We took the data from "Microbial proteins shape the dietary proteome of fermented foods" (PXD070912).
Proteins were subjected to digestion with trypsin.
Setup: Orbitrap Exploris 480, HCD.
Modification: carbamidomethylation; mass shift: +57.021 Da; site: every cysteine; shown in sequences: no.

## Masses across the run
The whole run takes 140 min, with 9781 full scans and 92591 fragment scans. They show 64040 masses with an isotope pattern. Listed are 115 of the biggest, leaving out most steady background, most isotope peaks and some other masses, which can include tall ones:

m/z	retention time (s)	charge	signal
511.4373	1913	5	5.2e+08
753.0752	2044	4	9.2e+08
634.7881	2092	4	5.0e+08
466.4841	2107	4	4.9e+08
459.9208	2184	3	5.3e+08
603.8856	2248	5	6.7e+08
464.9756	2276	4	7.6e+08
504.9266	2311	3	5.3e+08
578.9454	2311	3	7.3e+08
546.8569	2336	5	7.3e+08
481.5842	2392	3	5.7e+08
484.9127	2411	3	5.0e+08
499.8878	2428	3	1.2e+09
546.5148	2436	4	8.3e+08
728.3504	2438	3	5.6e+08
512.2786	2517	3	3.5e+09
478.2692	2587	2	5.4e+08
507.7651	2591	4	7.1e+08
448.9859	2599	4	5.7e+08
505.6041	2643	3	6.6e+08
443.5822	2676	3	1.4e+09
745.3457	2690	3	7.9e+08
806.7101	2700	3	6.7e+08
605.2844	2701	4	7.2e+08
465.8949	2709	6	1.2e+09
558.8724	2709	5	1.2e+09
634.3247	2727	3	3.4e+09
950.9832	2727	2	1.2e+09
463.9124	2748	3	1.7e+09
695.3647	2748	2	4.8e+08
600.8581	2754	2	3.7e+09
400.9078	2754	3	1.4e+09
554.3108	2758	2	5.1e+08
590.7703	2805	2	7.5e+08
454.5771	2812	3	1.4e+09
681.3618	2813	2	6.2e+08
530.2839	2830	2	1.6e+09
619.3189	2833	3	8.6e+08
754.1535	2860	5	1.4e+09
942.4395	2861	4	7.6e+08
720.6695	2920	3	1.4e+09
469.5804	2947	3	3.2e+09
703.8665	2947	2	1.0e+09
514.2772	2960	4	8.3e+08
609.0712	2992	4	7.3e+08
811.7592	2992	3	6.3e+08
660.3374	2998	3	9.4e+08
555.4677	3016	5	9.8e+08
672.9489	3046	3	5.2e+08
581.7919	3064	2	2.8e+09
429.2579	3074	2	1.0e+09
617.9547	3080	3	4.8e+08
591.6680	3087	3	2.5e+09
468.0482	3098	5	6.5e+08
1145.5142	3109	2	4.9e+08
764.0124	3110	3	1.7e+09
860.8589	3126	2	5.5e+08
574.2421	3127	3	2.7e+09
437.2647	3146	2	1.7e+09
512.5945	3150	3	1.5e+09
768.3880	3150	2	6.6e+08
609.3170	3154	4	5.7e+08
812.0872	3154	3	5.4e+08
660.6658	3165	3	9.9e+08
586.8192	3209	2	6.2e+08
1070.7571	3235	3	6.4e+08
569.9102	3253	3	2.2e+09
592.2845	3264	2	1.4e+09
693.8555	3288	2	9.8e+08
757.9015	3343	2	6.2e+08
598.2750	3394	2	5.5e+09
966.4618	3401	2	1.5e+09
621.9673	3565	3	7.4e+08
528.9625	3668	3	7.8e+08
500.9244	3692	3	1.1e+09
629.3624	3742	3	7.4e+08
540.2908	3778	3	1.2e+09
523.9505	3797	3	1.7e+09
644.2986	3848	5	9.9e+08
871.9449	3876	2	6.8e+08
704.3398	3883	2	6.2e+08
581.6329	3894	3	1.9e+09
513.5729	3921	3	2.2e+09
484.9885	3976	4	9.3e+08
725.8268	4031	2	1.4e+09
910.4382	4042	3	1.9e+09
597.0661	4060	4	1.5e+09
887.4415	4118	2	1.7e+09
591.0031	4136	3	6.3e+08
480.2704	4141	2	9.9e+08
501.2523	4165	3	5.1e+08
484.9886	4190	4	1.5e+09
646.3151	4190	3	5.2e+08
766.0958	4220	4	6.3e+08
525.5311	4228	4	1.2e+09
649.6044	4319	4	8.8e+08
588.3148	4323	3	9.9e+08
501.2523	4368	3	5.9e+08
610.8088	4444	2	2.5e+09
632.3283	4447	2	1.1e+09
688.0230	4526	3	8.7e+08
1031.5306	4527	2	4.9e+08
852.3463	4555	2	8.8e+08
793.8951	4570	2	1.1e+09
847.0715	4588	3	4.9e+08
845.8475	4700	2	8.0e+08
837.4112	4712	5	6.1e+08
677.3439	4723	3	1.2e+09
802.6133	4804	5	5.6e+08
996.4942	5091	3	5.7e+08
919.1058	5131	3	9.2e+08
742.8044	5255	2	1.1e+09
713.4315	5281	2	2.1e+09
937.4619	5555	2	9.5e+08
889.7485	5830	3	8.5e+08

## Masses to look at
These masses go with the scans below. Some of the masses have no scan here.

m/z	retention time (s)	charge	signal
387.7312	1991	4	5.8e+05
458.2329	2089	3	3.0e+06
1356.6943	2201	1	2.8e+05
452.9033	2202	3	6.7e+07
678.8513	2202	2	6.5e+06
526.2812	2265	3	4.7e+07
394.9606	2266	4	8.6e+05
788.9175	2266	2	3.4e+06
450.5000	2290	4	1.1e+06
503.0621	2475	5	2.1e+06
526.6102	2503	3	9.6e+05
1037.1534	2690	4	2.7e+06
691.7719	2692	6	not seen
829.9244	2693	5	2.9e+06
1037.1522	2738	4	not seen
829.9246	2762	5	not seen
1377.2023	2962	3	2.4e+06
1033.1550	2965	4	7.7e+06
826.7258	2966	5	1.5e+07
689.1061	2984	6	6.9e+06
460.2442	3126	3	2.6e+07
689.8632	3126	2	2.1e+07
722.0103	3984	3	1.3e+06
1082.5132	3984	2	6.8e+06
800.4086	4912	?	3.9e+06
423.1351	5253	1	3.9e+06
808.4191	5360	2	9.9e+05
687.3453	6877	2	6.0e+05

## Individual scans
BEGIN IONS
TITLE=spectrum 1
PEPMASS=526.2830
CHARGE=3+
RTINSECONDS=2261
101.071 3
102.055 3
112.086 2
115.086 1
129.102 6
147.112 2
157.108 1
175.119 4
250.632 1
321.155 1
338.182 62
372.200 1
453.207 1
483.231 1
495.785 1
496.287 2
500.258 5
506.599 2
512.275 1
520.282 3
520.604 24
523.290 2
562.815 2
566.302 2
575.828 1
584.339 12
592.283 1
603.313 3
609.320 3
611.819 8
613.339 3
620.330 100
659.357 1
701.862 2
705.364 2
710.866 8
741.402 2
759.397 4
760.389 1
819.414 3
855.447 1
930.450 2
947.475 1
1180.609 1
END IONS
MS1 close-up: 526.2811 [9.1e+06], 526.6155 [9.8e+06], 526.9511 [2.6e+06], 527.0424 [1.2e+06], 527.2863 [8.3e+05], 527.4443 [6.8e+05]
Proposed sequence: RSQQLQNLRDYR, 99%
Annotated peaks: {"101.071": "Imm-Q", "112.086": "Imm-R-NH3", "157.108": "y1-H2O", "175.119": "y1", "250.632": "b4²⁺", "321.155": "y2-NH3", "338.182": "y2", "372.200": "b3", "453.207": "y3", "483.231": "b4-NH3", "500.258": "b4", "520.282": "parent-H2O³⁺", "520.604": "parent-NH3³⁺", "562.815": "b9²⁺", "592.283": "y4-NH3", "603.313": "y9²⁺", "611.819": "b10-NH3²⁺", "613.339": "b5", "620.330": "b10²⁺", "701.862": "b11²⁺", "705.364": "y5-NH3", "710.866": "y11²⁺", "741.402": "b6", "819.414": "y6-NH3", "855.447": "b7", "947.475": "y7-NH3"}

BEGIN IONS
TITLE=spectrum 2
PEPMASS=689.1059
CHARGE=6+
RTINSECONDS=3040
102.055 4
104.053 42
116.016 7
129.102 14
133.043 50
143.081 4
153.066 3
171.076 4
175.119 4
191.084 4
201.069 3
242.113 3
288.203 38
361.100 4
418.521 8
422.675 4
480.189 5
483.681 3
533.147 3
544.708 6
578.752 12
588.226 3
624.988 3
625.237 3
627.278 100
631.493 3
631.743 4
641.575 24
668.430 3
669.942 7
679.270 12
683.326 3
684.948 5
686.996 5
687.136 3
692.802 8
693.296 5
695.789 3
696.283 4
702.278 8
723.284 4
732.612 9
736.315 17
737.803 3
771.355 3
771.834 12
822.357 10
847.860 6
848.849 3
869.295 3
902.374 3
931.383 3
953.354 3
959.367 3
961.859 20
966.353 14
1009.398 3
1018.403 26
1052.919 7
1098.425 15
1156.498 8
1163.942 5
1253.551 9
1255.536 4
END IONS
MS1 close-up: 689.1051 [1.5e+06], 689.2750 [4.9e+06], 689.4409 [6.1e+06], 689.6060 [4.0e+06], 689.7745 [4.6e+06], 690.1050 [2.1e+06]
Proposed sequence: KSDHSSSDDESSKPCCDLCMCTASMPPQCHCADIR, 99%
Annotated peaks: {"102.055": "Imm-E", "104.053": "Imm-M", "133.043": "Imm-C(cam)", "175.119": "y1", "288.203": "y2", "418.521": "y10³⁺", "422.675": "b8²⁺", "480.189": "b9²⁺", "533.147": "PCCD internal", "544.708": "b10²⁺", "578.752": "y9²⁺", "588.226": "b11²⁺", "627.278": "y10²⁺", "631.743": "b12²⁺", "641.575": "b17³⁺", "679.270": "b18³⁺", "692.802": "y11²⁺", "695.789": "b13²⁺", "732.612": "b19³⁺", "736.315": "y12²⁺", "771.355": "y6", "771.834": "y13²⁺", "822.357": "y14²⁺", "902.374": "y15²⁺", "931.383": "y7", "953.354": "b17-NH3²⁺", "959.367": "b9", "961.859": "b17²⁺", "1009.398": "b18-H2O²⁺", "1018.403": "b18²⁺", "1098.425": "b19²⁺", "1156.498": "y9", "1163.942": "b20²⁺", "1253.551": "y10"}

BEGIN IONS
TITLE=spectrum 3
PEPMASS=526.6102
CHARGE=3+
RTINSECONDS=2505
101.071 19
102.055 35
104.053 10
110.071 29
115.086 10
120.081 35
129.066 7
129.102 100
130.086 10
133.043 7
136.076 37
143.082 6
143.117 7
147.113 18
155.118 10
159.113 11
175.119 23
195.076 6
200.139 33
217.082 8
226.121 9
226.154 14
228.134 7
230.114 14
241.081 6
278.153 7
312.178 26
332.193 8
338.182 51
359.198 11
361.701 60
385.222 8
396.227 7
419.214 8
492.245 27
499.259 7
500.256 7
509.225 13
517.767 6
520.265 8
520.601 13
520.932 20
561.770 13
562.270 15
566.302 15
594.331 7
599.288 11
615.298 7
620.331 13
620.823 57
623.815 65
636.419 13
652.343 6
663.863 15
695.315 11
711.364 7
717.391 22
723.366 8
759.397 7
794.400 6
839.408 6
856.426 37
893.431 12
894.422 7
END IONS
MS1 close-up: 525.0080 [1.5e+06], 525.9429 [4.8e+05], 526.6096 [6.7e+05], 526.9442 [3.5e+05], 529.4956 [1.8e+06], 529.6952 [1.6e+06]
Compared with scan 1, this peptide measures about 0.98 Da heavier. Recurring here: that scan's b4, y1 and y2. Shifted by that mass, divided by the ion's charge: scan 1's b7 to 856.426, b10²⁺ to 620.823, y11²⁺ to 711.364.
Proposed sequence: RSQQLQN[+0.9840]LRDYR, 99%
Annotated peaks: {"101.071": "Imm-Q", "136.076": "Imm-Y", "175.119": "y1", "338.182": "y2", "361.701": "y5²⁺", "385.222": "N[+0.9840]LR internal", "419.214": "y6²⁺", "500.256": "b4", "520.601": "parent-H2O³⁺", "520.932": "parent-NH3³⁺", "620.823": "b10²⁺", "711.364": "y11²⁺", "839.408": "b7-NH3", "856.426": "b7"}

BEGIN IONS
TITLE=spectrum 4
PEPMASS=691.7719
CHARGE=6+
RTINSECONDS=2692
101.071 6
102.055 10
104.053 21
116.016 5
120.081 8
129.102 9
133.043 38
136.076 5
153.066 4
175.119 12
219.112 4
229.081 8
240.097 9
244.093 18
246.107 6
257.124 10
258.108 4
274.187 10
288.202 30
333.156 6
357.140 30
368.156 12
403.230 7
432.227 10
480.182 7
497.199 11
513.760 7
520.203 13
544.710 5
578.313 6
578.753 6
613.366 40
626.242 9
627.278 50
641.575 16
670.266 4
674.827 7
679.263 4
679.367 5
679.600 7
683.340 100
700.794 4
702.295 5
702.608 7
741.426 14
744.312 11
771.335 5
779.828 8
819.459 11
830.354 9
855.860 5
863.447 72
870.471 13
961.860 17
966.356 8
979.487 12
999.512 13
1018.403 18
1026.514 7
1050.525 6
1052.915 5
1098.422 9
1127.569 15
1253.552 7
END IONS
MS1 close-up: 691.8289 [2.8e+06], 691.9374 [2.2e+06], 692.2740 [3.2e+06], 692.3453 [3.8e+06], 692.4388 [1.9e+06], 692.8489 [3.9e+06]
Relative to scan 2, the neutral mass is about 16.00 Da heavier. The peaks in common include that scan's b18²⁺, b18³⁺, b19²⁺, y1, y2, y9²⁺, y10 and y10²⁺. Moved by the same mass, divided by the ion's charge: scan 2's y11²⁺ to 700.794, y13²⁺ to 779.828, y14²⁺ to 830.354.
Proposed sequence: KSDHSSSDDESSKPCCDLCMCTASM[+15.9949]PPQCHCADIR, 90%
Annotated peaks: {"101.071": "Imm-Q", "102.055": "Imm-E", "104.053": "Imm-M", "133.043": "Imm-C(cam)", "175.119": "y1", "288.202": "y2", "403.230": "y3", "544.710": "b10²⁺", "578.753": "y9²⁺", "627.278": "y10²⁺", "641.575": "b17³⁺", "679.263": "b18³⁺", "679.600": "b18³⁺ 13C", "700.794": "y11²⁺", "744.312": "b14²⁺", "779.828": "y13²⁺", "830.354": "y14²⁺", "961.860": "b17²⁺", "1018.403": "b18²⁺", "1098.422": "b19²⁺", "1253.552": "y10"}

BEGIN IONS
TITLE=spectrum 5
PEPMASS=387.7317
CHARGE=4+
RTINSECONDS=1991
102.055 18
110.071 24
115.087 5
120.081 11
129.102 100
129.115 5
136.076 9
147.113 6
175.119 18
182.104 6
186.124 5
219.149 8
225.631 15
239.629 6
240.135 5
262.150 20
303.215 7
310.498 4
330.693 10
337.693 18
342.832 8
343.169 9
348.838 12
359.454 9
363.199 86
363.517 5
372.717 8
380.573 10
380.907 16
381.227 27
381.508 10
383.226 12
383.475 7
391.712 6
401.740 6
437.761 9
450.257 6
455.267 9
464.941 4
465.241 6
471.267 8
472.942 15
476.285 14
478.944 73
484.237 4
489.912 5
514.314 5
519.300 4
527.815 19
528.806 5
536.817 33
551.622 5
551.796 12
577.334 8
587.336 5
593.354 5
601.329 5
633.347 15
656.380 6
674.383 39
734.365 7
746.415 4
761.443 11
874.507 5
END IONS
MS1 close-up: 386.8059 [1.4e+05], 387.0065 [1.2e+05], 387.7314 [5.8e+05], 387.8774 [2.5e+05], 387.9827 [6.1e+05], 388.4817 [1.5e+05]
Proposed sequence: LARYNKKPTITSR, 99%
Annotated peaks: {"129.115": "Imm-R", "136.076": "Imm-Y", "175.119": "y1", "182.104": "y3²⁺", "262.150": "y2", "337.693": "y6²⁺", "363.199": "y3", "383.226": "parent-H2O⁴⁺", "383.475": "parent-NH3⁴⁺", "401.740": "y7²⁺", "437.761": "b7²⁺", "455.267": "y11³⁺", "476.285": "y4", "478.944": "y12³⁺", "527.815": "b9-H2O²⁺", "536.817": "b9²⁺", "577.334": "y5", "593.354": "b10²⁺", "656.380": "y6-H2O", "674.383": "y6"}

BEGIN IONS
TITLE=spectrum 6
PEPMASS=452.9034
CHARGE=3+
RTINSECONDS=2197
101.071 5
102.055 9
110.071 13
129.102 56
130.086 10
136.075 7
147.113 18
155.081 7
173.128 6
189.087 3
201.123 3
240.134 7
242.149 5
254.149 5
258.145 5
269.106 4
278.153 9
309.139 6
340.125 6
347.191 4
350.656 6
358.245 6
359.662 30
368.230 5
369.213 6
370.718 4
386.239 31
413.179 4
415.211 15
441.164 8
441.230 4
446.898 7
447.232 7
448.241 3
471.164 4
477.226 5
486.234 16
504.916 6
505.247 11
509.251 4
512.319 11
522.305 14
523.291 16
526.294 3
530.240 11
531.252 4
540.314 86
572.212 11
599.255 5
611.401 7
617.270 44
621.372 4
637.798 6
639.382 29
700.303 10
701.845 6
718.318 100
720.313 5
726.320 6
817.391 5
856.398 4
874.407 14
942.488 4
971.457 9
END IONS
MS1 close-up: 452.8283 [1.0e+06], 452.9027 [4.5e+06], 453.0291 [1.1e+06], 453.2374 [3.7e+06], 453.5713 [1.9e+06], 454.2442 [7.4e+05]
Proposed sequence: KGSIPGVTSDHMK, 99%
Annotated peaks: {"110.071": "Imm-H", "129.102": "y1-H2O", "130.086": "y1-NH3", "147.113": "y1", "155.081": "PG internal", "173.128": "SI-CO internal", "189.087": "TS internal", "201.123": "SI internal", "240.134": "GSI-H2O internal", "242.149": "b5²⁺", "254.149": "PGV internal", "258.145": "GSI internal", "269.106": "HM internal", "278.153": "y2", "309.139": "y5²⁺", "340.125": "SDH internal", "350.656": "y6-H2O²⁺", "358.245": "a4", "359.662": "y6²⁺", "368.230": "b4-H2O", "369.213": "b4-NH3", "370.718": "b8²⁺", "386.239": "b4", "415.211": "y3", "446.898": "parent-H2O³⁺", "447.232": "parent-H2O³⁺ 13C", "471.164": "SDHM internal", "477.226": "y9-H2O²⁺", "486.234": "y9²⁺", "512.319": "a6", "522.305": "b6-H2O", "523.291": "b6-NH3", "530.240": "y4", "540.314": "b6", "599.255": "y5-H2O", "617.270": "y5", "621.372": "b7-H2O", "639.382": "b7", "700.303": "y6-H2O", "718.318": "y6", "817.391": "y7", "856.398": "y8-H2O", "874.407": "y8", "942.488": "b10", "971.457": "y9"}

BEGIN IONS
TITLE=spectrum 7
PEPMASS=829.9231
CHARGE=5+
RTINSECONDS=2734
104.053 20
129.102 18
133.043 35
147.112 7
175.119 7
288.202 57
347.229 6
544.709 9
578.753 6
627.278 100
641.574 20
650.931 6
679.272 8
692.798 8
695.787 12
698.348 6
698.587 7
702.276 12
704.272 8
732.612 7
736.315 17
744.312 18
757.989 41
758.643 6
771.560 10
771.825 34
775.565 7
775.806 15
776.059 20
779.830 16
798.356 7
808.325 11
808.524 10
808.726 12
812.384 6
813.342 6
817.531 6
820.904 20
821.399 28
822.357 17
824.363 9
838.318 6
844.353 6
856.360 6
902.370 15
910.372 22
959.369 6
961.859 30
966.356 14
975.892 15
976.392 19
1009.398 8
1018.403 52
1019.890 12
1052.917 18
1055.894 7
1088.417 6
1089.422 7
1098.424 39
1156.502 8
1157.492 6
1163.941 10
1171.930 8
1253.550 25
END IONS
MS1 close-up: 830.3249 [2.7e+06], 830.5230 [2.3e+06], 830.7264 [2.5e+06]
The same neutral mass as scan 4, in a different charge state. A modification may sit on another residue here, which would move the fragments between the two sites. Recurring here: scan 4's b18²⁺, b18³⁺, b19²⁺, y1, y2, y9²⁺, y10 and y10²⁺.
Proposed sequence: KSDHSSSDDESSKPCCDLCM[+15.9949]CTASMPPQCHCADIR, 90% or KSDHSSSDDESSKPCCDLCMCTASM[+15.9949]PPQCHCADIR, 10%
Annotated peaks, taking the likeliest candidate: {"104.053": "Imm-M", "133.043": "Imm-C(cam)", "175.119": "y1", "288.202": "y2", "544.709": "b10²⁺", "578.753": "y9²⁺", "627.278": "y10²⁺", "641.574": "b17³⁺", "650.931": "y16³⁺", "679.272": "b18³⁺", "692.798": "y11²⁺", "695.787": "b13²⁺", "704.272": "y17³⁺", "732.612": "b19³⁺", "736.315": "y12²⁺", "744.312": "b14²⁺", "771.825": "y13²⁺", "822.357": "y14²⁺", "902.370": "y15²⁺", "959.369": "b9", "961.859": "b17²⁺", "975.892": "y16²⁺", "976.392": "y16²⁺ 13C", "1009.398": "b18-H2O²⁺", "1018.403": "b18²⁺", "1088.417": "b10", "1089.422": "b19-H2O²⁺", "1098.424": "b19²⁺", "1156.502": "y9", "1171.930": "b20²⁺", "1253.550": "y10"}

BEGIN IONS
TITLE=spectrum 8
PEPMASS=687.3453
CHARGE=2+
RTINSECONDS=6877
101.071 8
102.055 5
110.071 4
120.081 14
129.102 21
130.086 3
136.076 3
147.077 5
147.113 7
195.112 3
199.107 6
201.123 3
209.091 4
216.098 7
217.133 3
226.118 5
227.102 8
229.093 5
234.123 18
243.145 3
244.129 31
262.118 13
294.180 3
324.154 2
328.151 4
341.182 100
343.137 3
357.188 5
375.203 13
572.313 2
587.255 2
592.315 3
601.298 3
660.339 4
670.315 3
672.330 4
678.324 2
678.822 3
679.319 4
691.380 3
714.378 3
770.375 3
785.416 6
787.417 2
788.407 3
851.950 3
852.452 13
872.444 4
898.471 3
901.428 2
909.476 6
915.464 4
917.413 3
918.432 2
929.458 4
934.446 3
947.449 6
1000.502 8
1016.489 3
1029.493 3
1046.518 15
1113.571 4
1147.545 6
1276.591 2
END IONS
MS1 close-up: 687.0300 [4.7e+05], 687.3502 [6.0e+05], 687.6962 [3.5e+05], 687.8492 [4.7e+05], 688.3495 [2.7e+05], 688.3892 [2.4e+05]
Proposed sequence: NNNPFSFLVPPQ, 99%
Annotated peaks: {"101.071": "Imm-Q", "120.081": "Imm-F", "147.077": "y1", "195.112": "PP internal", "226.118": "y2-H2O", "227.102": "y2-NH3", "229.093": "b2", "244.129": "y2", "294.180": "VPP internal", "324.154": "y3-NH3", "341.182": "y3", "343.137": "b3", "587.255": "b5", "592.315": "PFSFL internal", "678.822": "parent-NH3²⁺", "679.319": "parent-NH3²⁺ 13C", "691.380": "PFSFLV internal", "917.413": "b8-NH3", "934.446": "b8", "1016.489": "b9-NH3"}

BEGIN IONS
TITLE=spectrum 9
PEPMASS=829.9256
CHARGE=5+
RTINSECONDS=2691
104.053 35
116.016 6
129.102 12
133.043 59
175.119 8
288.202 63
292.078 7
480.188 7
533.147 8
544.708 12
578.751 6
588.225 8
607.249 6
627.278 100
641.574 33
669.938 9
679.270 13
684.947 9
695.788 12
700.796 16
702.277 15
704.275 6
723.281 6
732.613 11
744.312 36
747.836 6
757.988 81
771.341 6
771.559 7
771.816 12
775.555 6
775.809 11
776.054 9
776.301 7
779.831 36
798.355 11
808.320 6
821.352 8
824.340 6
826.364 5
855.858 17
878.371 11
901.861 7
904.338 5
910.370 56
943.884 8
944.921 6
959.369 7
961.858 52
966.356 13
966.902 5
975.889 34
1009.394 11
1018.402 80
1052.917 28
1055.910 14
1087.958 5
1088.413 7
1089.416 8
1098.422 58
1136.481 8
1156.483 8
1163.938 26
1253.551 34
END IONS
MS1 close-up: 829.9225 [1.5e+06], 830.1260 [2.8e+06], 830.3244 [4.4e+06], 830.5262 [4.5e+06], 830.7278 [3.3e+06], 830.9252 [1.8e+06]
Same neutral mass as scan 4, in a different charge state and at about the same time. Shared peaks include that scan's b19²⁺, y1, y2, y9²⁺, y10, y10²⁺, y11²⁺ and y13²⁺.
Proposed sequence: KSDHSSSDDESSKPCCDLCMCTASM[+15.9949]PPQCHCADIR, 99%
Annotated peaks: {"104.053": "Imm-M", "133.043": "Imm-C(cam)", "175.119": "y1", "288.202": "y2", "292.078": "CM internal", "480.188": "b9²⁺", "533.147": "PCCD internal", "544.708": "b10²⁺", "578.751": "y9²⁺", "588.225": "b11²⁺", "607.249": "y15³⁺", "627.278": "y10²⁺", "641.574": "b17³⁺", "679.270": "b18³⁺", "695.788": "b13²⁺", "700.796": "y11²⁺", "704.275": "y17³⁺", "732.613": "b19³⁺", "744.312": "b14²⁺", "747.836": "y13-CH4SO²⁺", "779.831": "y13²⁺", "821.352": "y14-H2O²⁺", "878.371": "y15-CH4SO²⁺", "901.861": "y15-NH3²⁺", "904.338": "b16²⁺", "910.370": "y15²⁺", "943.884": "y16-CH4SO²⁺", "959.369": "b9", "961.858": "b17²⁺", "975.889": "y16²⁺", "1009.394": "b18-H2O²⁺", "1018.402": "b18²⁺", "1055.910": "y17²⁺", "1088.413": "b10", "1089.416": "b19-H2O²⁺", "1098.422": "b19²⁺", "1163.938": "b20²⁺", "1253.551": "y10"}

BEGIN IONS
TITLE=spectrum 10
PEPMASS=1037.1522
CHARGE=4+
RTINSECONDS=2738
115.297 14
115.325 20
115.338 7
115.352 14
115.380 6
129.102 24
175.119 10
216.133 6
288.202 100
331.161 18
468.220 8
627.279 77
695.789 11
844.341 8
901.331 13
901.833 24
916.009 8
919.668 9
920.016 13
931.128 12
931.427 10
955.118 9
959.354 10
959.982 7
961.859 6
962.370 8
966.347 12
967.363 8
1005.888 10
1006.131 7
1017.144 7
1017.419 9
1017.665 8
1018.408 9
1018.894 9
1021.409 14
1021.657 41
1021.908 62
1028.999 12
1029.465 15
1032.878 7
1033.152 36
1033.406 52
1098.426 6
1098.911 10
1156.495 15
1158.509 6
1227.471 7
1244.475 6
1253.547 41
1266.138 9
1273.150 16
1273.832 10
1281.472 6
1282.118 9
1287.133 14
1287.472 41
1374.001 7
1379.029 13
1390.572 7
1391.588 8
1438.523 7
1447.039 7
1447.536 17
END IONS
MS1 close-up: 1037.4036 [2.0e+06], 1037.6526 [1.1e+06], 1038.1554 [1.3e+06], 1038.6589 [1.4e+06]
Proposed sequence: KSDHSSSDDESSKPCCDLCMCTASM[+15.9949]PPQCHCADIR, 50% or KSDHSSSDDESSKPCCDLCM[+15.9949]CTASMPPQCHCADIR, 40%
Annotated peaks, taking the likeliest candidate: {"175.119": "y1", "216.133": "b2", "288.202": "y2", "331.161": "b3", "468.220": "b4", "627.279": "y10²⁺", "695.789": "b13²⁺", "844.341": "b8", "916.009": "b24³⁺", "961.859": "b17²⁺", "1018.408": "b18²⁺", "1098.426": "b19²⁺", "1156.495": "y9", "1244.475": "b12-H2O", "1253.547": "y10", "1390.572": "b13", "1438.523": "b25-NH3²⁺", "1447.039": "b25²⁺", "1447.536": "b25²⁺ 13C"}

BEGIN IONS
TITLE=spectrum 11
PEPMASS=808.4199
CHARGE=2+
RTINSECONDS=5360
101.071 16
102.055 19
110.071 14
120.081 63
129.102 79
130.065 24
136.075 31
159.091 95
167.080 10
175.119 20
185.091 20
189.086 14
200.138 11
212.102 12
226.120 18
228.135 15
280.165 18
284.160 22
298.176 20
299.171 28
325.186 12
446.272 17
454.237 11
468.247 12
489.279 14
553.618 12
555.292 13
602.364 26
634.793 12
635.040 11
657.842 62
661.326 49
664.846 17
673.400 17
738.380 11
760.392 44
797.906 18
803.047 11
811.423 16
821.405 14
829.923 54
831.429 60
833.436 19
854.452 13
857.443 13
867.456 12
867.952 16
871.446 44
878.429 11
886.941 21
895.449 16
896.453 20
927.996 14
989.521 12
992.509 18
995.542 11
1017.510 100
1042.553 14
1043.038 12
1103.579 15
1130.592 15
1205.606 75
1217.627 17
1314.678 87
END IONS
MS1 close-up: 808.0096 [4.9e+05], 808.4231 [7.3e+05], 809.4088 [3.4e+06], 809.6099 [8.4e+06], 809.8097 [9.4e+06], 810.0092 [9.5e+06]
Proposed sequence: TSIPSIWAVGDVTNR, 90%
Annotated peaks: {"159.091": "Imm-W", "175.119": "y1", "189.086": "b2", "280.165": "SIP-H2O internal", "284.160": "b3-H2O", "298.176": "SIP internal", "468.247": "b5-H2O", "489.279": "y4", "555.292": "PSIWA internal", "657.842": "y12²⁺", "661.326": "y6", "760.392": "y7", "831.429": "y8", "1017.510": "y9", "1130.592": "y10", "1217.627": "y11", "1314.678": "y12"}
Probable co-eluting peptide: LNALKPDNRIESEGGFIETWNPNNKPFQCAGVALSR, 5+, precursor 809.41. Ions: b2 228.135, b3 299.171, y4 446.272, y6 602.364, y7 673.400, y11 1205.606

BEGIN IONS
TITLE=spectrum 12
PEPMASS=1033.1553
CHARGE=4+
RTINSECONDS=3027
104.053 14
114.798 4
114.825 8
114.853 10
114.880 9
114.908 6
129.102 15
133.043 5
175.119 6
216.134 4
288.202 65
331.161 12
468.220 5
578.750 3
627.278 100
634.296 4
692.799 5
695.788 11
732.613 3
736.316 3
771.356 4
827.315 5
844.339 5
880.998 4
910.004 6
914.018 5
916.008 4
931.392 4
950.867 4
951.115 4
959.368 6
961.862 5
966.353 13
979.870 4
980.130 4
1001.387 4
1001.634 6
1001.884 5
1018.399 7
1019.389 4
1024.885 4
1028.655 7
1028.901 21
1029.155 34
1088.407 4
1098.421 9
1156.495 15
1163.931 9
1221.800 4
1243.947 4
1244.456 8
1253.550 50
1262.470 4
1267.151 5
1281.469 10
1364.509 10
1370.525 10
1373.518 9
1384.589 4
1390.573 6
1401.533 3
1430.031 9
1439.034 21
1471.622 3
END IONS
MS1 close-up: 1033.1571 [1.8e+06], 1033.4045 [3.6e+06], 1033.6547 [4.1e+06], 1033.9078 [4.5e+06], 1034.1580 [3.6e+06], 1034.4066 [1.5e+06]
Same neutral mass as scan 2, in a different charge state and at about the same time. Recurring here: that scan's y6, y7, y9, y9²⁺, y10, y10²⁺, y11²⁺ and y12²⁺.
Proposed sequence: KSDHSSSDDESSKPCCDLCMCTASMPPQCHCADIR, 99%
Annotated peaks: {"104.053": "Imm-M", "133.043": "Imm-C(cam)", "175.119": "y1", "216.134": "b2", "288.202": "y2", "331.161": "b3", "468.220": "b4", "578.750": "y9²⁺", "627.278": "y10²⁺", "634.296": "y5", "692.799": "y11²⁺", "695.788": "b13²⁺", "732.613": "b19³⁺", "736.316": "y12²⁺", "771.356": "y6", "827.315": "b8-NH3", "844.339": "b8", "914.018": "y22³⁺", "916.008": "b24³⁺", "931.392": "y7", "959.368": "b9", "961.862": "b17²⁺", "1018.399": "b18²⁺", "1028.655": "parent-H2O⁴⁺", "1028.901": "parent-NH3⁴⁺", "1029.155": "parent-NH3⁴⁺ 13C", "1088.407": "b10", "1098.421": "b19²⁺", "1156.495": "y9", "1163.931": "b20²⁺", "1243.947": "b21²⁺", "1244.456": "b12-H2O", "1253.550": "y10", "1262.470": "b12", "1267.151": "y32³⁺", "1281.469": "b33³⁺", "1364.509": "b24-H2O²⁺", "1370.525": "y22²⁺", "1373.518": "b24²⁺", "1384.589": "y11", "1390.573": "b13", "1430.031": "b25-H2O²⁺", "1439.034": "b25²⁺", "1471.622": "y12"}

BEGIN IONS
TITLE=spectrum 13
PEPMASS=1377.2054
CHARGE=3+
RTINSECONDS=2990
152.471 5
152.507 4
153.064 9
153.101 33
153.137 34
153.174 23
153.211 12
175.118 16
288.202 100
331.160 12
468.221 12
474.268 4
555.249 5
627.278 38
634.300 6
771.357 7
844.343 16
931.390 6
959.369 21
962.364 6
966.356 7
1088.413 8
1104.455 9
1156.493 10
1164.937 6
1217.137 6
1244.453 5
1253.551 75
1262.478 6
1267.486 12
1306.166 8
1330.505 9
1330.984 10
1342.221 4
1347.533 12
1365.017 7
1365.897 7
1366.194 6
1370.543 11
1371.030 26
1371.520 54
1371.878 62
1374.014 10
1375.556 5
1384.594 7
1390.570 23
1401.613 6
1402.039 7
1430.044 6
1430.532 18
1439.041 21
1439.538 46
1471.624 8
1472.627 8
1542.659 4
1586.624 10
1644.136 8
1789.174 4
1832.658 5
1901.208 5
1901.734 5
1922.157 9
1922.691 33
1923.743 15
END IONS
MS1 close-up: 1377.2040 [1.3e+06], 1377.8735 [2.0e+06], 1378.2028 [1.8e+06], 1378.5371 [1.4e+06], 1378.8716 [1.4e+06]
The same neutral mass as scan 12, at another charge. Shared peaks include that scan's y5, y6, y7, y9, y10, y10²⁺, y11 and y12.
Proposed sequence: KSDHSSSDDESSKPCCDLCMCTASMPPQCHCADIR, 99%
Annotated peaks: {"175.118": "y1", "288.202": "y2", "331.160": "b3", "468.221": "b4", "474.268": "y4", "555.249": "b5", "627.278": "y10²⁺", "634.300": "y5", "771.357": "y6", "844.343": "b8", "931.390": "y7", "959.369": "b9", "1088.413": "b10", "1104.455": "y18²⁺", "1156.493": "y9", "1244.453": "b12-H2O", "1253.551": "y10", "1262.478": "b12", "1371.520": "parent-NH3³⁺", "1384.594": "y11", "1390.570": "b13", "1430.044": "b25-H2O²⁺", "1430.532": "b25-NH3²⁺", "1439.041": "b25²⁺", "1439.538": "b25²⁺ 13C", "1471.624": "y12", "1472.627": "y12 13C", "1542.659": "y13", "1922.691": "b17"}

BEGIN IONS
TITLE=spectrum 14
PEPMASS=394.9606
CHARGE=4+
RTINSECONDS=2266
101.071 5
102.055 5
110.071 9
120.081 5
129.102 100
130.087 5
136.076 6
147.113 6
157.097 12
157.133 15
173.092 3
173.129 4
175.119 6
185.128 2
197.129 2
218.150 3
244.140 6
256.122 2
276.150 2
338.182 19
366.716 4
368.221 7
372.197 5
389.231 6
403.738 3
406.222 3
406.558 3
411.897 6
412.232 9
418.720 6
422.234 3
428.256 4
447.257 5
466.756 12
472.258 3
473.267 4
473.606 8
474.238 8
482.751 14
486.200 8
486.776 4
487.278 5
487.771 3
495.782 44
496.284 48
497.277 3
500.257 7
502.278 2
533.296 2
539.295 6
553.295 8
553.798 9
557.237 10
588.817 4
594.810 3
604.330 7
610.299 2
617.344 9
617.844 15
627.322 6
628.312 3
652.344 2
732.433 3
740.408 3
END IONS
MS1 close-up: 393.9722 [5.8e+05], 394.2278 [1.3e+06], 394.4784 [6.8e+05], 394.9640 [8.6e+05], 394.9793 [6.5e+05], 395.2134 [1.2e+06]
Same neutral mass as scan 1, at another charge and at about the same time. Recurring here: scan 1's b3, b4, y1 and y2.
Proposed sequence: RSQQLQNLRDYR, 90%
Annotated peaks: {"101.071": "Imm-Q", "136.076": "Imm-Y", "175.119": "y1", "244.140": "b2", "338.182": "y2", "372.197": "b3", "418.720": "y6²⁺", "472.258": "a4", "474.238": "y7-NH3²⁺", "482.751": "y7²⁺", "500.257": "b4", "539.295": "y8²⁺", "594.810": "y9-NH3²⁺"}

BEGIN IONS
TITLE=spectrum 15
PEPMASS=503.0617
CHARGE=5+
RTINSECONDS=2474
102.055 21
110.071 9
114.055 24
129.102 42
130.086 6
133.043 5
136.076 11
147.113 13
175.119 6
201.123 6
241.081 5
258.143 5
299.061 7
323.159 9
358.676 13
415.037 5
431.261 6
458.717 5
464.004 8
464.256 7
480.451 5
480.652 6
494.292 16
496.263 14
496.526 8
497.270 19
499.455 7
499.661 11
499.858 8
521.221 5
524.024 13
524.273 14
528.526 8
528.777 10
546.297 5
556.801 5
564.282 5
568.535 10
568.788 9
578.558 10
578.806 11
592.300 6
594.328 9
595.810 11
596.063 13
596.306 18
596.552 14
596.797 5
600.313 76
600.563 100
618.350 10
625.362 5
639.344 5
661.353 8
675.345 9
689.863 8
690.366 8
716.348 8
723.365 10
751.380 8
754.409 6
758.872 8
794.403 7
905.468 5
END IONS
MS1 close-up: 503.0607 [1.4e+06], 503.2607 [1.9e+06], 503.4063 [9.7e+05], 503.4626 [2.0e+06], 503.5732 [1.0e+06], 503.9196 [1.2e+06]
Proposed sequence: [+42.0106]-ASEQLARRENTTTEKEIHVEK, 85% or ASEQLARRENTTTEK[+42.0106]EIHVEK, 5%
Annotated peaks, taking the likeliest candidate: {"102.055": "Imm-E", "110.071": "Imm-H", "114.055": "b1", "129.102": "y1-H2O", "130.086": "y1-NH3", "147.113": "y1", "258.143": "y2-H2O", "480.451": "y20⁵⁺", "480.652": "y20⁵⁺ 13C", "497.270": "y8-H2O²⁺", "499.455": "parent-H2O⁵⁺", "499.661": "parent-NH3⁵⁺", "499.858": "parent-NH3⁵⁺ 13C", "556.801": "y9²⁺", "625.362": "y5", "754.409": "y6"}
Probable co-eluting peptide: RHVADMAEYVGQK, 3+, precursor 501.92. Ions: y4 431.261, y5 594.328, y6 723.365, y7 794.403

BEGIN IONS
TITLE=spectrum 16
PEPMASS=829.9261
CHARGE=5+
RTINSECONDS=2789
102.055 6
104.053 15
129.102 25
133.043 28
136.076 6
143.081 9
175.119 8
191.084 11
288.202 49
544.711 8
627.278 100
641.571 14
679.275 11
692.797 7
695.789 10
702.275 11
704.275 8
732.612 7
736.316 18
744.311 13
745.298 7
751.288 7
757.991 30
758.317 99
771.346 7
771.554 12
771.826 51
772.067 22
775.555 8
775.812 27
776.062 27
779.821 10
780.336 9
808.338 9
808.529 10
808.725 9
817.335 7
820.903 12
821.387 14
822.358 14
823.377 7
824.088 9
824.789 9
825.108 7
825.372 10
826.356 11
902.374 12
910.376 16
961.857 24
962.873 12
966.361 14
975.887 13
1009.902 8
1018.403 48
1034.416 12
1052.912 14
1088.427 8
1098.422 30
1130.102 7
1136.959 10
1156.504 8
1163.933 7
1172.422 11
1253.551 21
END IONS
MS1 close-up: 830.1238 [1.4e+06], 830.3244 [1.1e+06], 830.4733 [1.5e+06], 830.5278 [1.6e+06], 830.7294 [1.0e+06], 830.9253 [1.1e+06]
The same precursor as scan 9, but 2 min later. A modification may sit on another residue here, which would move the fragments between the two sites. The peaks in common include that scan's b19²⁺, b19³⁺, y1, y2, y10, y10²⁺, y16²⁺ and y17³⁺.
Proposed sequence: KSDHSSSDDESSKPCCDLCM[+15.9949]CTASMPPQCHCADIR, 80% or KSDHSSSDDESSKPCCDLCMCTASM[+15.9949]PPQCHCADIR, 10%
Annotated peaks, taking the likeliest candidate: {"102.055": "Imm-E", "104.053": "Imm-M", "133.043": "Imm-C(cam)", "175.119": "y1", "288.202": "y2", "544.711": "b10²⁺", "627.278": "y10²⁺", "641.571": "b17³⁺", "679.275": "b18³⁺", "692.797": "y11²⁺", "695.789": "b13²⁺", "704.275": "y17³⁺", "732.612": "b19³⁺", "736.316": "y12²⁺", "744.311": "b14²⁺", "771.346": "y6", "771.826": "y13²⁺", "822.358": "y14²⁺", "902.374": "y15²⁺", "961.857": "b17²⁺", "975.887": "y16²⁺", "1009.902": "b18-NH3²⁺", "1018.403": "b18²⁺", "1088.427": "b10", "1098.422": "b19²⁺", "1156.504": "y9", "1253.551": "y10"}

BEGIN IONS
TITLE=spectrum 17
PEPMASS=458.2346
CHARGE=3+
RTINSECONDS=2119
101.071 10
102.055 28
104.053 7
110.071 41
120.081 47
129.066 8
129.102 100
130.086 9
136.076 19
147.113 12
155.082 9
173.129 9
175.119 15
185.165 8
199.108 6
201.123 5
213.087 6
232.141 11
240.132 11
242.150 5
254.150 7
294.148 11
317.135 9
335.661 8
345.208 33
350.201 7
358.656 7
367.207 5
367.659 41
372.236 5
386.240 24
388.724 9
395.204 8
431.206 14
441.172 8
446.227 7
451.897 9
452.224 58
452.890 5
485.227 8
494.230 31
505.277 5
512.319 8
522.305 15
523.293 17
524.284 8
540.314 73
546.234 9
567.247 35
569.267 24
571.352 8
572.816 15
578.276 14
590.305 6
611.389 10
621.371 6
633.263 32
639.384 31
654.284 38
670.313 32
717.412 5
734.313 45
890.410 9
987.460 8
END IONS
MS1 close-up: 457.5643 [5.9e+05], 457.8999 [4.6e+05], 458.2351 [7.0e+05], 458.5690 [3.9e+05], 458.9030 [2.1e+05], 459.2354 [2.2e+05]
Compared with scan 6, the neutral mass is about 15.99 Da heavier. Shared peaks include scan 6's b4, b5²⁺, b6, b7 and y1. Moved by the same mass, divided by the ion's charge: scan 6's y2 to 294.148, y3 to 431.206, y4 to 546.234, y5 to 633.263, y5²⁺ to 317.135.
Proposed sequence: KGSIPGVTSDHM[+15.9949]K, 99%
Annotated peaks: {"104.053": "Imm-M", "110.071": "Imm-H", "129.102": "y1-H2O", "130.086": "y1-NH3", "147.113": "y1", "155.082": "PG internal", "173.129": "SI-CO internal", "201.123": "SI internal", "242.150": "b5²⁺", "254.150": "PGV internal", "294.148": "y2", "317.135": "y5²⁺", "335.661": "y6-CH4SO²⁺", "358.656": "y6-H2O²⁺", "367.207": "y3-CH4SO", "367.659": "y6²⁺", "386.240": "b4", "431.206": "y3", "441.172": "TSDH internal", "452.224": "parent-H2O³⁺", "485.227": "y9-H2O²⁺", "494.230": "y9²⁺", "512.319": "a6", "522.305": "b6-H2O", "523.293": "b6-NH3", "540.314": "b6", "546.234": "y4", "569.267": "y5-CH4SO", "611.389": "a7", "621.371": "b7-H2O", "633.263": "y5", "639.384": "b7", "670.313": "y6-CH4SO", "734.313": "y6", "890.410": "y8", "987.460": "y9"}

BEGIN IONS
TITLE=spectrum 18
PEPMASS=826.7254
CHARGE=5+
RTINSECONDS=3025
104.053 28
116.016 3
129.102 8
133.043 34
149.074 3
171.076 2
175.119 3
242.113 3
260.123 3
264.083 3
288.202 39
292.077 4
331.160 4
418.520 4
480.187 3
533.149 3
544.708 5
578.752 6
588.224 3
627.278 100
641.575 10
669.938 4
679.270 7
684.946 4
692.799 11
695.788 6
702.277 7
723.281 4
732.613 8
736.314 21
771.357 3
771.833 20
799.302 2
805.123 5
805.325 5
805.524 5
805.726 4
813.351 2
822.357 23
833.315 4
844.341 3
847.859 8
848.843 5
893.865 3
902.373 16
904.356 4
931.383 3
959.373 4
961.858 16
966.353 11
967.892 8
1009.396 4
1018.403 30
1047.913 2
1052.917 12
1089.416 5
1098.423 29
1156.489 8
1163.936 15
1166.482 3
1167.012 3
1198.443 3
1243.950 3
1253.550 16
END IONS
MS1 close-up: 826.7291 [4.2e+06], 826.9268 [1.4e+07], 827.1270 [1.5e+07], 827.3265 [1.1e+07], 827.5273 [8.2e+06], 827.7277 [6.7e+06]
Same neutral mass as scan 2, in a different charge state and at about the same time. The peaks in common include scan 2's y10, y10²⁺, y10³⁺, y11²⁺, y12²⁺, y13²⁺, y14²⁺ and y15²⁺.
Proposed sequence: KSDHSSSDDESSKPCCDLCMCTASMPPQCHCADIR, 99%
Annotated peaks: {"104.053": "Imm-M", "133.043": "Imm-C(cam)", "175.119": "y1", "242.113": "TAS-H2O internal", "260.123": "TAS internal", "264.083": "CM-CO internal", "288.202": "y2", "292.077": "CM internal", "331.160": "b3", "418.520": "y10³⁺", "480.187": "b9²⁺", "533.149": "PCCD internal", "544.708": "b10²⁺", "578.752": "y9²⁺", "588.224": "b11²⁺", "627.278": "y10²⁺", "641.575": "b17³⁺", "679.270": "b18³⁺", "692.799": "y11²⁺", "695.788": "b13²⁺", "732.613": "b19³⁺", "736.314": "y12²⁺", "771.357": "y6", "771.833": "y13²⁺", "813.351": "y14-H2O²⁺", "822.357": "y14²⁺", "844.341": "b8", "893.865": "y15-NH3²⁺", "902.373": "y15²⁺", "931.383": "y7", "959.373": "b9", "961.858": "b17²⁺", "967.892": "y16²⁺", "1009.396": "b18-H2O²⁺", "1018.403": "b18²⁺", "1047.913": "y17²⁺", "1089.416": "b19-H2O²⁺", "1098.423": "b19²⁺", "1156.489": "y9", "1163.936": "b20²⁺", "1243.950": "b21²⁺", "1253.550": "y10"}

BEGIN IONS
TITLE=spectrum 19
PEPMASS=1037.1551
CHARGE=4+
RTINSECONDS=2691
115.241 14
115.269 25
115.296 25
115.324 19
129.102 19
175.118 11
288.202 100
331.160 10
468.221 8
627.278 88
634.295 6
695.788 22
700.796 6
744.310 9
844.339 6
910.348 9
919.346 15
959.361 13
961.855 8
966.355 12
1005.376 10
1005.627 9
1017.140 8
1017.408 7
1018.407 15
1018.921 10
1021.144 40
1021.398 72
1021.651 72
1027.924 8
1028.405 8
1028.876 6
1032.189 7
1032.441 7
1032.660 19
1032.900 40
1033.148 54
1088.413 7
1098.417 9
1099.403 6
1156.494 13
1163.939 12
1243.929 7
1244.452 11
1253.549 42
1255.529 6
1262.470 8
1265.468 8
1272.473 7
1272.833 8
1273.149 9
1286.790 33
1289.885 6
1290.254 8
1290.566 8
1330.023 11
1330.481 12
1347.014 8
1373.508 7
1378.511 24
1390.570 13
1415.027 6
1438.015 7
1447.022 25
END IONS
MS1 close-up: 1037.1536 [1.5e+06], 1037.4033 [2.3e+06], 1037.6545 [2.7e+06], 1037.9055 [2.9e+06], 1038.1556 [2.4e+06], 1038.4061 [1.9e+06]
The same neutral mass as scan 9, at another charge and at about the same time. The peaks in common include scan 9's b18²⁺, b19²⁺, b20²⁺, y1, y2, y10, y10²⁺ and y11²⁺.
Proposed sequence: KSDHSSSDDESSKPCCDLCMCTASM[+15.9949]PPQCHCADIR, 98%
Annotated peaks: {"175.118": "y1", "288.202": "y2", "331.160": "b3", "468.221": "b4", "627.278": "y10²⁺", "634.295": "y5", "695.788": "b13²⁺", "700.796": "y11²⁺", "744.310": "b14²⁺", "844.339": "b8", "919.346": "y22³⁺", "959.361": "b9", "961.855": "b17²⁺", "1018.407": "b18²⁺", "1032.660": "parent-H2O⁴⁺", "1032.900": "parent-NH3⁴⁺", "1033.148": "parent-NH3⁴⁺ 13C", "1088.413": "b10", "1098.417": "b19²⁺", "1156.494": "y9", "1163.939": "b20²⁺", "1244.452": "b12-H2O", "1253.549": "y10", "1262.470": "b12", "1272.473": "y32³⁺", "1286.790": "b33³⁺", "1373.508": "b24²⁺", "1378.511": "y22²⁺", "1390.570": "b13", "1438.015": "b25-H2O²⁺", "1447.022": "b25²⁺"}

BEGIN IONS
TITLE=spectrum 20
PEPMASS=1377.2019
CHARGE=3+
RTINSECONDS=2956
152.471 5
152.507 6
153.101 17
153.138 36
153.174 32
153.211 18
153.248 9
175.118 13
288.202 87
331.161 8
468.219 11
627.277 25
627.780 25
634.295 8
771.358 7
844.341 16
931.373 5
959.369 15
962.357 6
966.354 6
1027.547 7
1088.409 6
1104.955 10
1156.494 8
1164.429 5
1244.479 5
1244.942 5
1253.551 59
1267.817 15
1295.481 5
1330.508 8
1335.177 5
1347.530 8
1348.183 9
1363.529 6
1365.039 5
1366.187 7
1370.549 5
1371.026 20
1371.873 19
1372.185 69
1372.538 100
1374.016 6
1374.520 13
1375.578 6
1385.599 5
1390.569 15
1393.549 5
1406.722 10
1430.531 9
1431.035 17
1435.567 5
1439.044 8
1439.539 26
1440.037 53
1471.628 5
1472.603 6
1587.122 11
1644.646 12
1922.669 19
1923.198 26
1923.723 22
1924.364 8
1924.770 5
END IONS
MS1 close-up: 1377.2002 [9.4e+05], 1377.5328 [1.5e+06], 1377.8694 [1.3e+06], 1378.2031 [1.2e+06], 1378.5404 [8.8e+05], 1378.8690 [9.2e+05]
Same neutral mass as scan 18, at another charge. The peaks in common include scan 18's b8, b9, y1, y2, y6, y9, y10 and y10²⁺.
Proposed sequence: KSDHSSSDDESSKPCCDLCMCTASMPPQCHCADIR, 90%
Annotated peaks: {"175.118": "y1", "288.202": "y2", "331.161": "b3", "468.219": "b4", "627.277": "y10²⁺", "627.780": "y10²⁺ 13C", "634.295": "y5", "771.358": "y6", "844.341": "b8", "931.373": "a9", "959.369": "b9", "1088.409": "b10", "1156.494": "y9", "1253.551": "y10", "1390.569": "b13", "1471.628": "y12"}

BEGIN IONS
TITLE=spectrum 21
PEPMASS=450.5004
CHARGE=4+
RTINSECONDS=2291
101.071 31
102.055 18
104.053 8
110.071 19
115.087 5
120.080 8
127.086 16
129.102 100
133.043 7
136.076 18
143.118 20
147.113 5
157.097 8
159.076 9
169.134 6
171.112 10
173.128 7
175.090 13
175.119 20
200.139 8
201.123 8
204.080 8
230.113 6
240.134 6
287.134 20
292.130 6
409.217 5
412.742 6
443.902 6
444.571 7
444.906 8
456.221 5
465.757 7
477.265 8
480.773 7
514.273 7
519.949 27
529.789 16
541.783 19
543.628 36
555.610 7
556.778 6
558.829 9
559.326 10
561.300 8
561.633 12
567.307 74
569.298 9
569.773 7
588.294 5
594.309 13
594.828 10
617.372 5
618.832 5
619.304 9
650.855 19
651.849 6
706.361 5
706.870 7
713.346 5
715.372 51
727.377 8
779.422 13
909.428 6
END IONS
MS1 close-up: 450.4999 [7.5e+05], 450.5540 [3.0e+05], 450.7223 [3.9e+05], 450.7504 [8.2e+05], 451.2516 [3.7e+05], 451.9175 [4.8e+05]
Proposed sequence: VAAKELEQLNREKDR, 99%
Annotated peaks: {"101.071": "Imm-Q", "102.055": "Imm-E", "143.118": "a2", "171.112": "b2", "175.119": "y1", "409.217": "y6²⁺", "465.757": "y7²⁺", "519.949": "y12³⁺", "529.789": "y8²⁺", "543.628": "y13³⁺", "567.307": "y14³⁺", "594.309": "y9²⁺", "650.855": "y10²⁺", "706.361": "y11-H2O²⁺", "715.372": "y11²⁺", "779.422": "y12²⁺"}

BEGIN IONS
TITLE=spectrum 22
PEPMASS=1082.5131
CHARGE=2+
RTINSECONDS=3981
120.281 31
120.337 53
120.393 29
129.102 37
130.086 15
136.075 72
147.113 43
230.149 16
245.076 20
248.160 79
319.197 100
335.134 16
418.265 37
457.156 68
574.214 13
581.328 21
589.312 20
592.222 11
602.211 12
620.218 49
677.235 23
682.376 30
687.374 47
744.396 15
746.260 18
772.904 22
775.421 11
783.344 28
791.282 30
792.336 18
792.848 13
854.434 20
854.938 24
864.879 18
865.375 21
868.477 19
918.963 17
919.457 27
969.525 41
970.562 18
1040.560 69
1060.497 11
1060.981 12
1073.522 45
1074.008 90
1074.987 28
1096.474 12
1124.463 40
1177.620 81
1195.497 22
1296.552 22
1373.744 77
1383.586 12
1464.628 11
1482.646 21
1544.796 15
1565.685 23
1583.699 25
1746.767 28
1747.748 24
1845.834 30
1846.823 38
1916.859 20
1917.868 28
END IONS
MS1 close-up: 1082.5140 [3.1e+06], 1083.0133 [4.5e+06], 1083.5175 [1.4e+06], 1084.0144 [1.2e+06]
Proposed sequence: [-17.0265]-QTDEYGNPVHATSVTYVATK, 99%
Annotated peaks: {"129.102": "y1-H2O", "130.086": "y1-NH3", "136.075": "Imm-Y", "147.113": "y1", "230.149": "y2-H2O", "245.076": "DE internal", "248.160": "y2", "319.197": "y3", "335.134": "YGN internal", "418.265": "y4", "457.156": "b4", "581.328": "y5", "589.312": "y11²⁺", "592.222": "a5", "602.211": "b5-H2O", "620.218": "b5", "677.235": "b6", "682.376": "y6", "687.374": "y13²⁺", "744.396": "y14²⁺", "772.904": "y15²⁺", "783.344": "b15-H2O²⁺", "791.282": "b7", "854.434": "y16²⁺", "854.938": "y16²⁺ 13C", "864.879": "b16-H2O²⁺", "865.375": "b16-NH3²⁺", "868.477": "y8", "918.963": "y17²⁺", "969.525": "y9", "1040.560": "y10", "1096.474": "a10", "1124.463": "b10", "1177.620": "y11", "1195.497": "b11", "1296.552": "b12", "1373.744": "y13", "1383.586": "b13", "1464.628": "b14-H2O", "1482.646": "b14", "1544.796": "y15", "1565.685": "b15-H2O", "1583.699": "b15", "1746.767": "b16", "1845.834": "b17", "1846.823": "b17 13C", "1916.859": "b18", "1917.868": "b18 13C"}

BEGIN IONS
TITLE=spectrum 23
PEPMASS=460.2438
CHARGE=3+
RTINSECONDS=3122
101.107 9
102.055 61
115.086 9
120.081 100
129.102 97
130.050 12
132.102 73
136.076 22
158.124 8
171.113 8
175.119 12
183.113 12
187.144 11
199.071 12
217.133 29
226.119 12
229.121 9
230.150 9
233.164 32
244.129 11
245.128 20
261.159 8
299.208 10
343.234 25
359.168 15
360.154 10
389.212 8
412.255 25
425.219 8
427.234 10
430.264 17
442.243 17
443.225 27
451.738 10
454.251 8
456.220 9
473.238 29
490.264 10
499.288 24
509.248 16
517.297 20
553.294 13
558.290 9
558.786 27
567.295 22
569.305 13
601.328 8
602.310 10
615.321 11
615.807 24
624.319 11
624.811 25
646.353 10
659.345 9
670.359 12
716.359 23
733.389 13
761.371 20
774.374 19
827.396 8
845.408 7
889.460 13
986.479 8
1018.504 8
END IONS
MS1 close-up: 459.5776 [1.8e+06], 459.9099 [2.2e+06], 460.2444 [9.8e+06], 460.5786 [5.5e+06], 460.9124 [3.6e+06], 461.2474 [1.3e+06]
Proposed sequence: KTISSEDKPFNL, 99%
Annotated peaks: {"101.107": "a1", "102.055": "Imm-E", "120.081": "Imm-F", "132.102": "y1", "217.133": "PF-CO internal", "229.121": "y2-NH3", "230.150": "b2", "244.129": "DK internal", "245.128": "PF internal", "343.234": "b3", "412.255": "b4-H2O", "430.264": "b4", "473.238": "y4-NH3", "490.264": "y4", "499.288": "b5-H2O", "517.297": "b5", "558.290": "b10-H2O²⁺", "558.786": "b10-NH3²⁺", "567.295": "b10²⁺", "601.328": "y5-NH3", "615.321": "b11-H2O²⁺", "615.807": "b11-NH3²⁺", "624.319": "b11²⁺", "716.359": "y6-NH3", "733.389": "y6", "761.371": "b7", "845.408": "y7-NH3", "889.460": "b8"}

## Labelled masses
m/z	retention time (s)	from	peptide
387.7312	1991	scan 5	LARYNKKPTITSR
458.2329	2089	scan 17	KGSIPGVTSDHM[+15.9949]K
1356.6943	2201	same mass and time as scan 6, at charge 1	KGSIPGVTSDHMK
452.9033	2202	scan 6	KGSIPGVTSDHMK
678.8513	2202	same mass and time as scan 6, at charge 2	KGSIPGVTSDHMK
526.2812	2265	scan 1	RSQQLQNLRDYR
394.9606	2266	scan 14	RSQQLQNLRDYR
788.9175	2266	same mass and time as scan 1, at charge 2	RSQQLQNLRDYR
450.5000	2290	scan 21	VAAKELEQLNREKDR
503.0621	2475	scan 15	[+42.0106]-ASEQLARRENTTTEKEIHVEK (site uncertain)
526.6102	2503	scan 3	RSQQLQN[+0.9840]LRDYR
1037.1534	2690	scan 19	KSDHSSSDDESSKPCCDLCMCTASM[+15.9949]PPQCHCADIR
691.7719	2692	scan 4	KSDHSSSDDESSKPCCDLCMCTASM[+15.9949]PPQCHCADIR
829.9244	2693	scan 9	KSDHSSSDDESSKPCCDLCMCTASM[+15.9949]PPQCHCADIR
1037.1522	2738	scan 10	KSDHSSSDDESSKPCCDLCMCTASM[+15.9949]PPQCHCADIR (site uncertain)
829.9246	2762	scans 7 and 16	KSDHSSSDDESSKPCCDLCM[+15.9949]CTASMPPQCHCADIR (site uncertain)
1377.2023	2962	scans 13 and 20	KSDHSSSDDESSKPCCDLCMCTASMPPQCHCADIR
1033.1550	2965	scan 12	KSDHSSSDDESSKPCCDLCMCTASMPPQCHCADIR
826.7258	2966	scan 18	KSDHSSSDDESSKPCCDLCMCTASMPPQCHCADIR
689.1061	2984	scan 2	KSDHSSSDDESSKPCCDLCMCTASMPPQCHCADIR
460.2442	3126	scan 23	KTISSEDKPFNL
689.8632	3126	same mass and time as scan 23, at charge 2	KTISSEDKPFNL
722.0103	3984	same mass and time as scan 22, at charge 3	[-17.0265]-QTDEYGNPVHATSVTYVATK
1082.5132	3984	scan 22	[-17.0265]-QTDEYGNPVHATSVTYVATK
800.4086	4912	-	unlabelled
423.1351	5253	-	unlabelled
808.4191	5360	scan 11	TSIPSIWAVGDVTNR
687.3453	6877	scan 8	NNNPFSFLVPPQ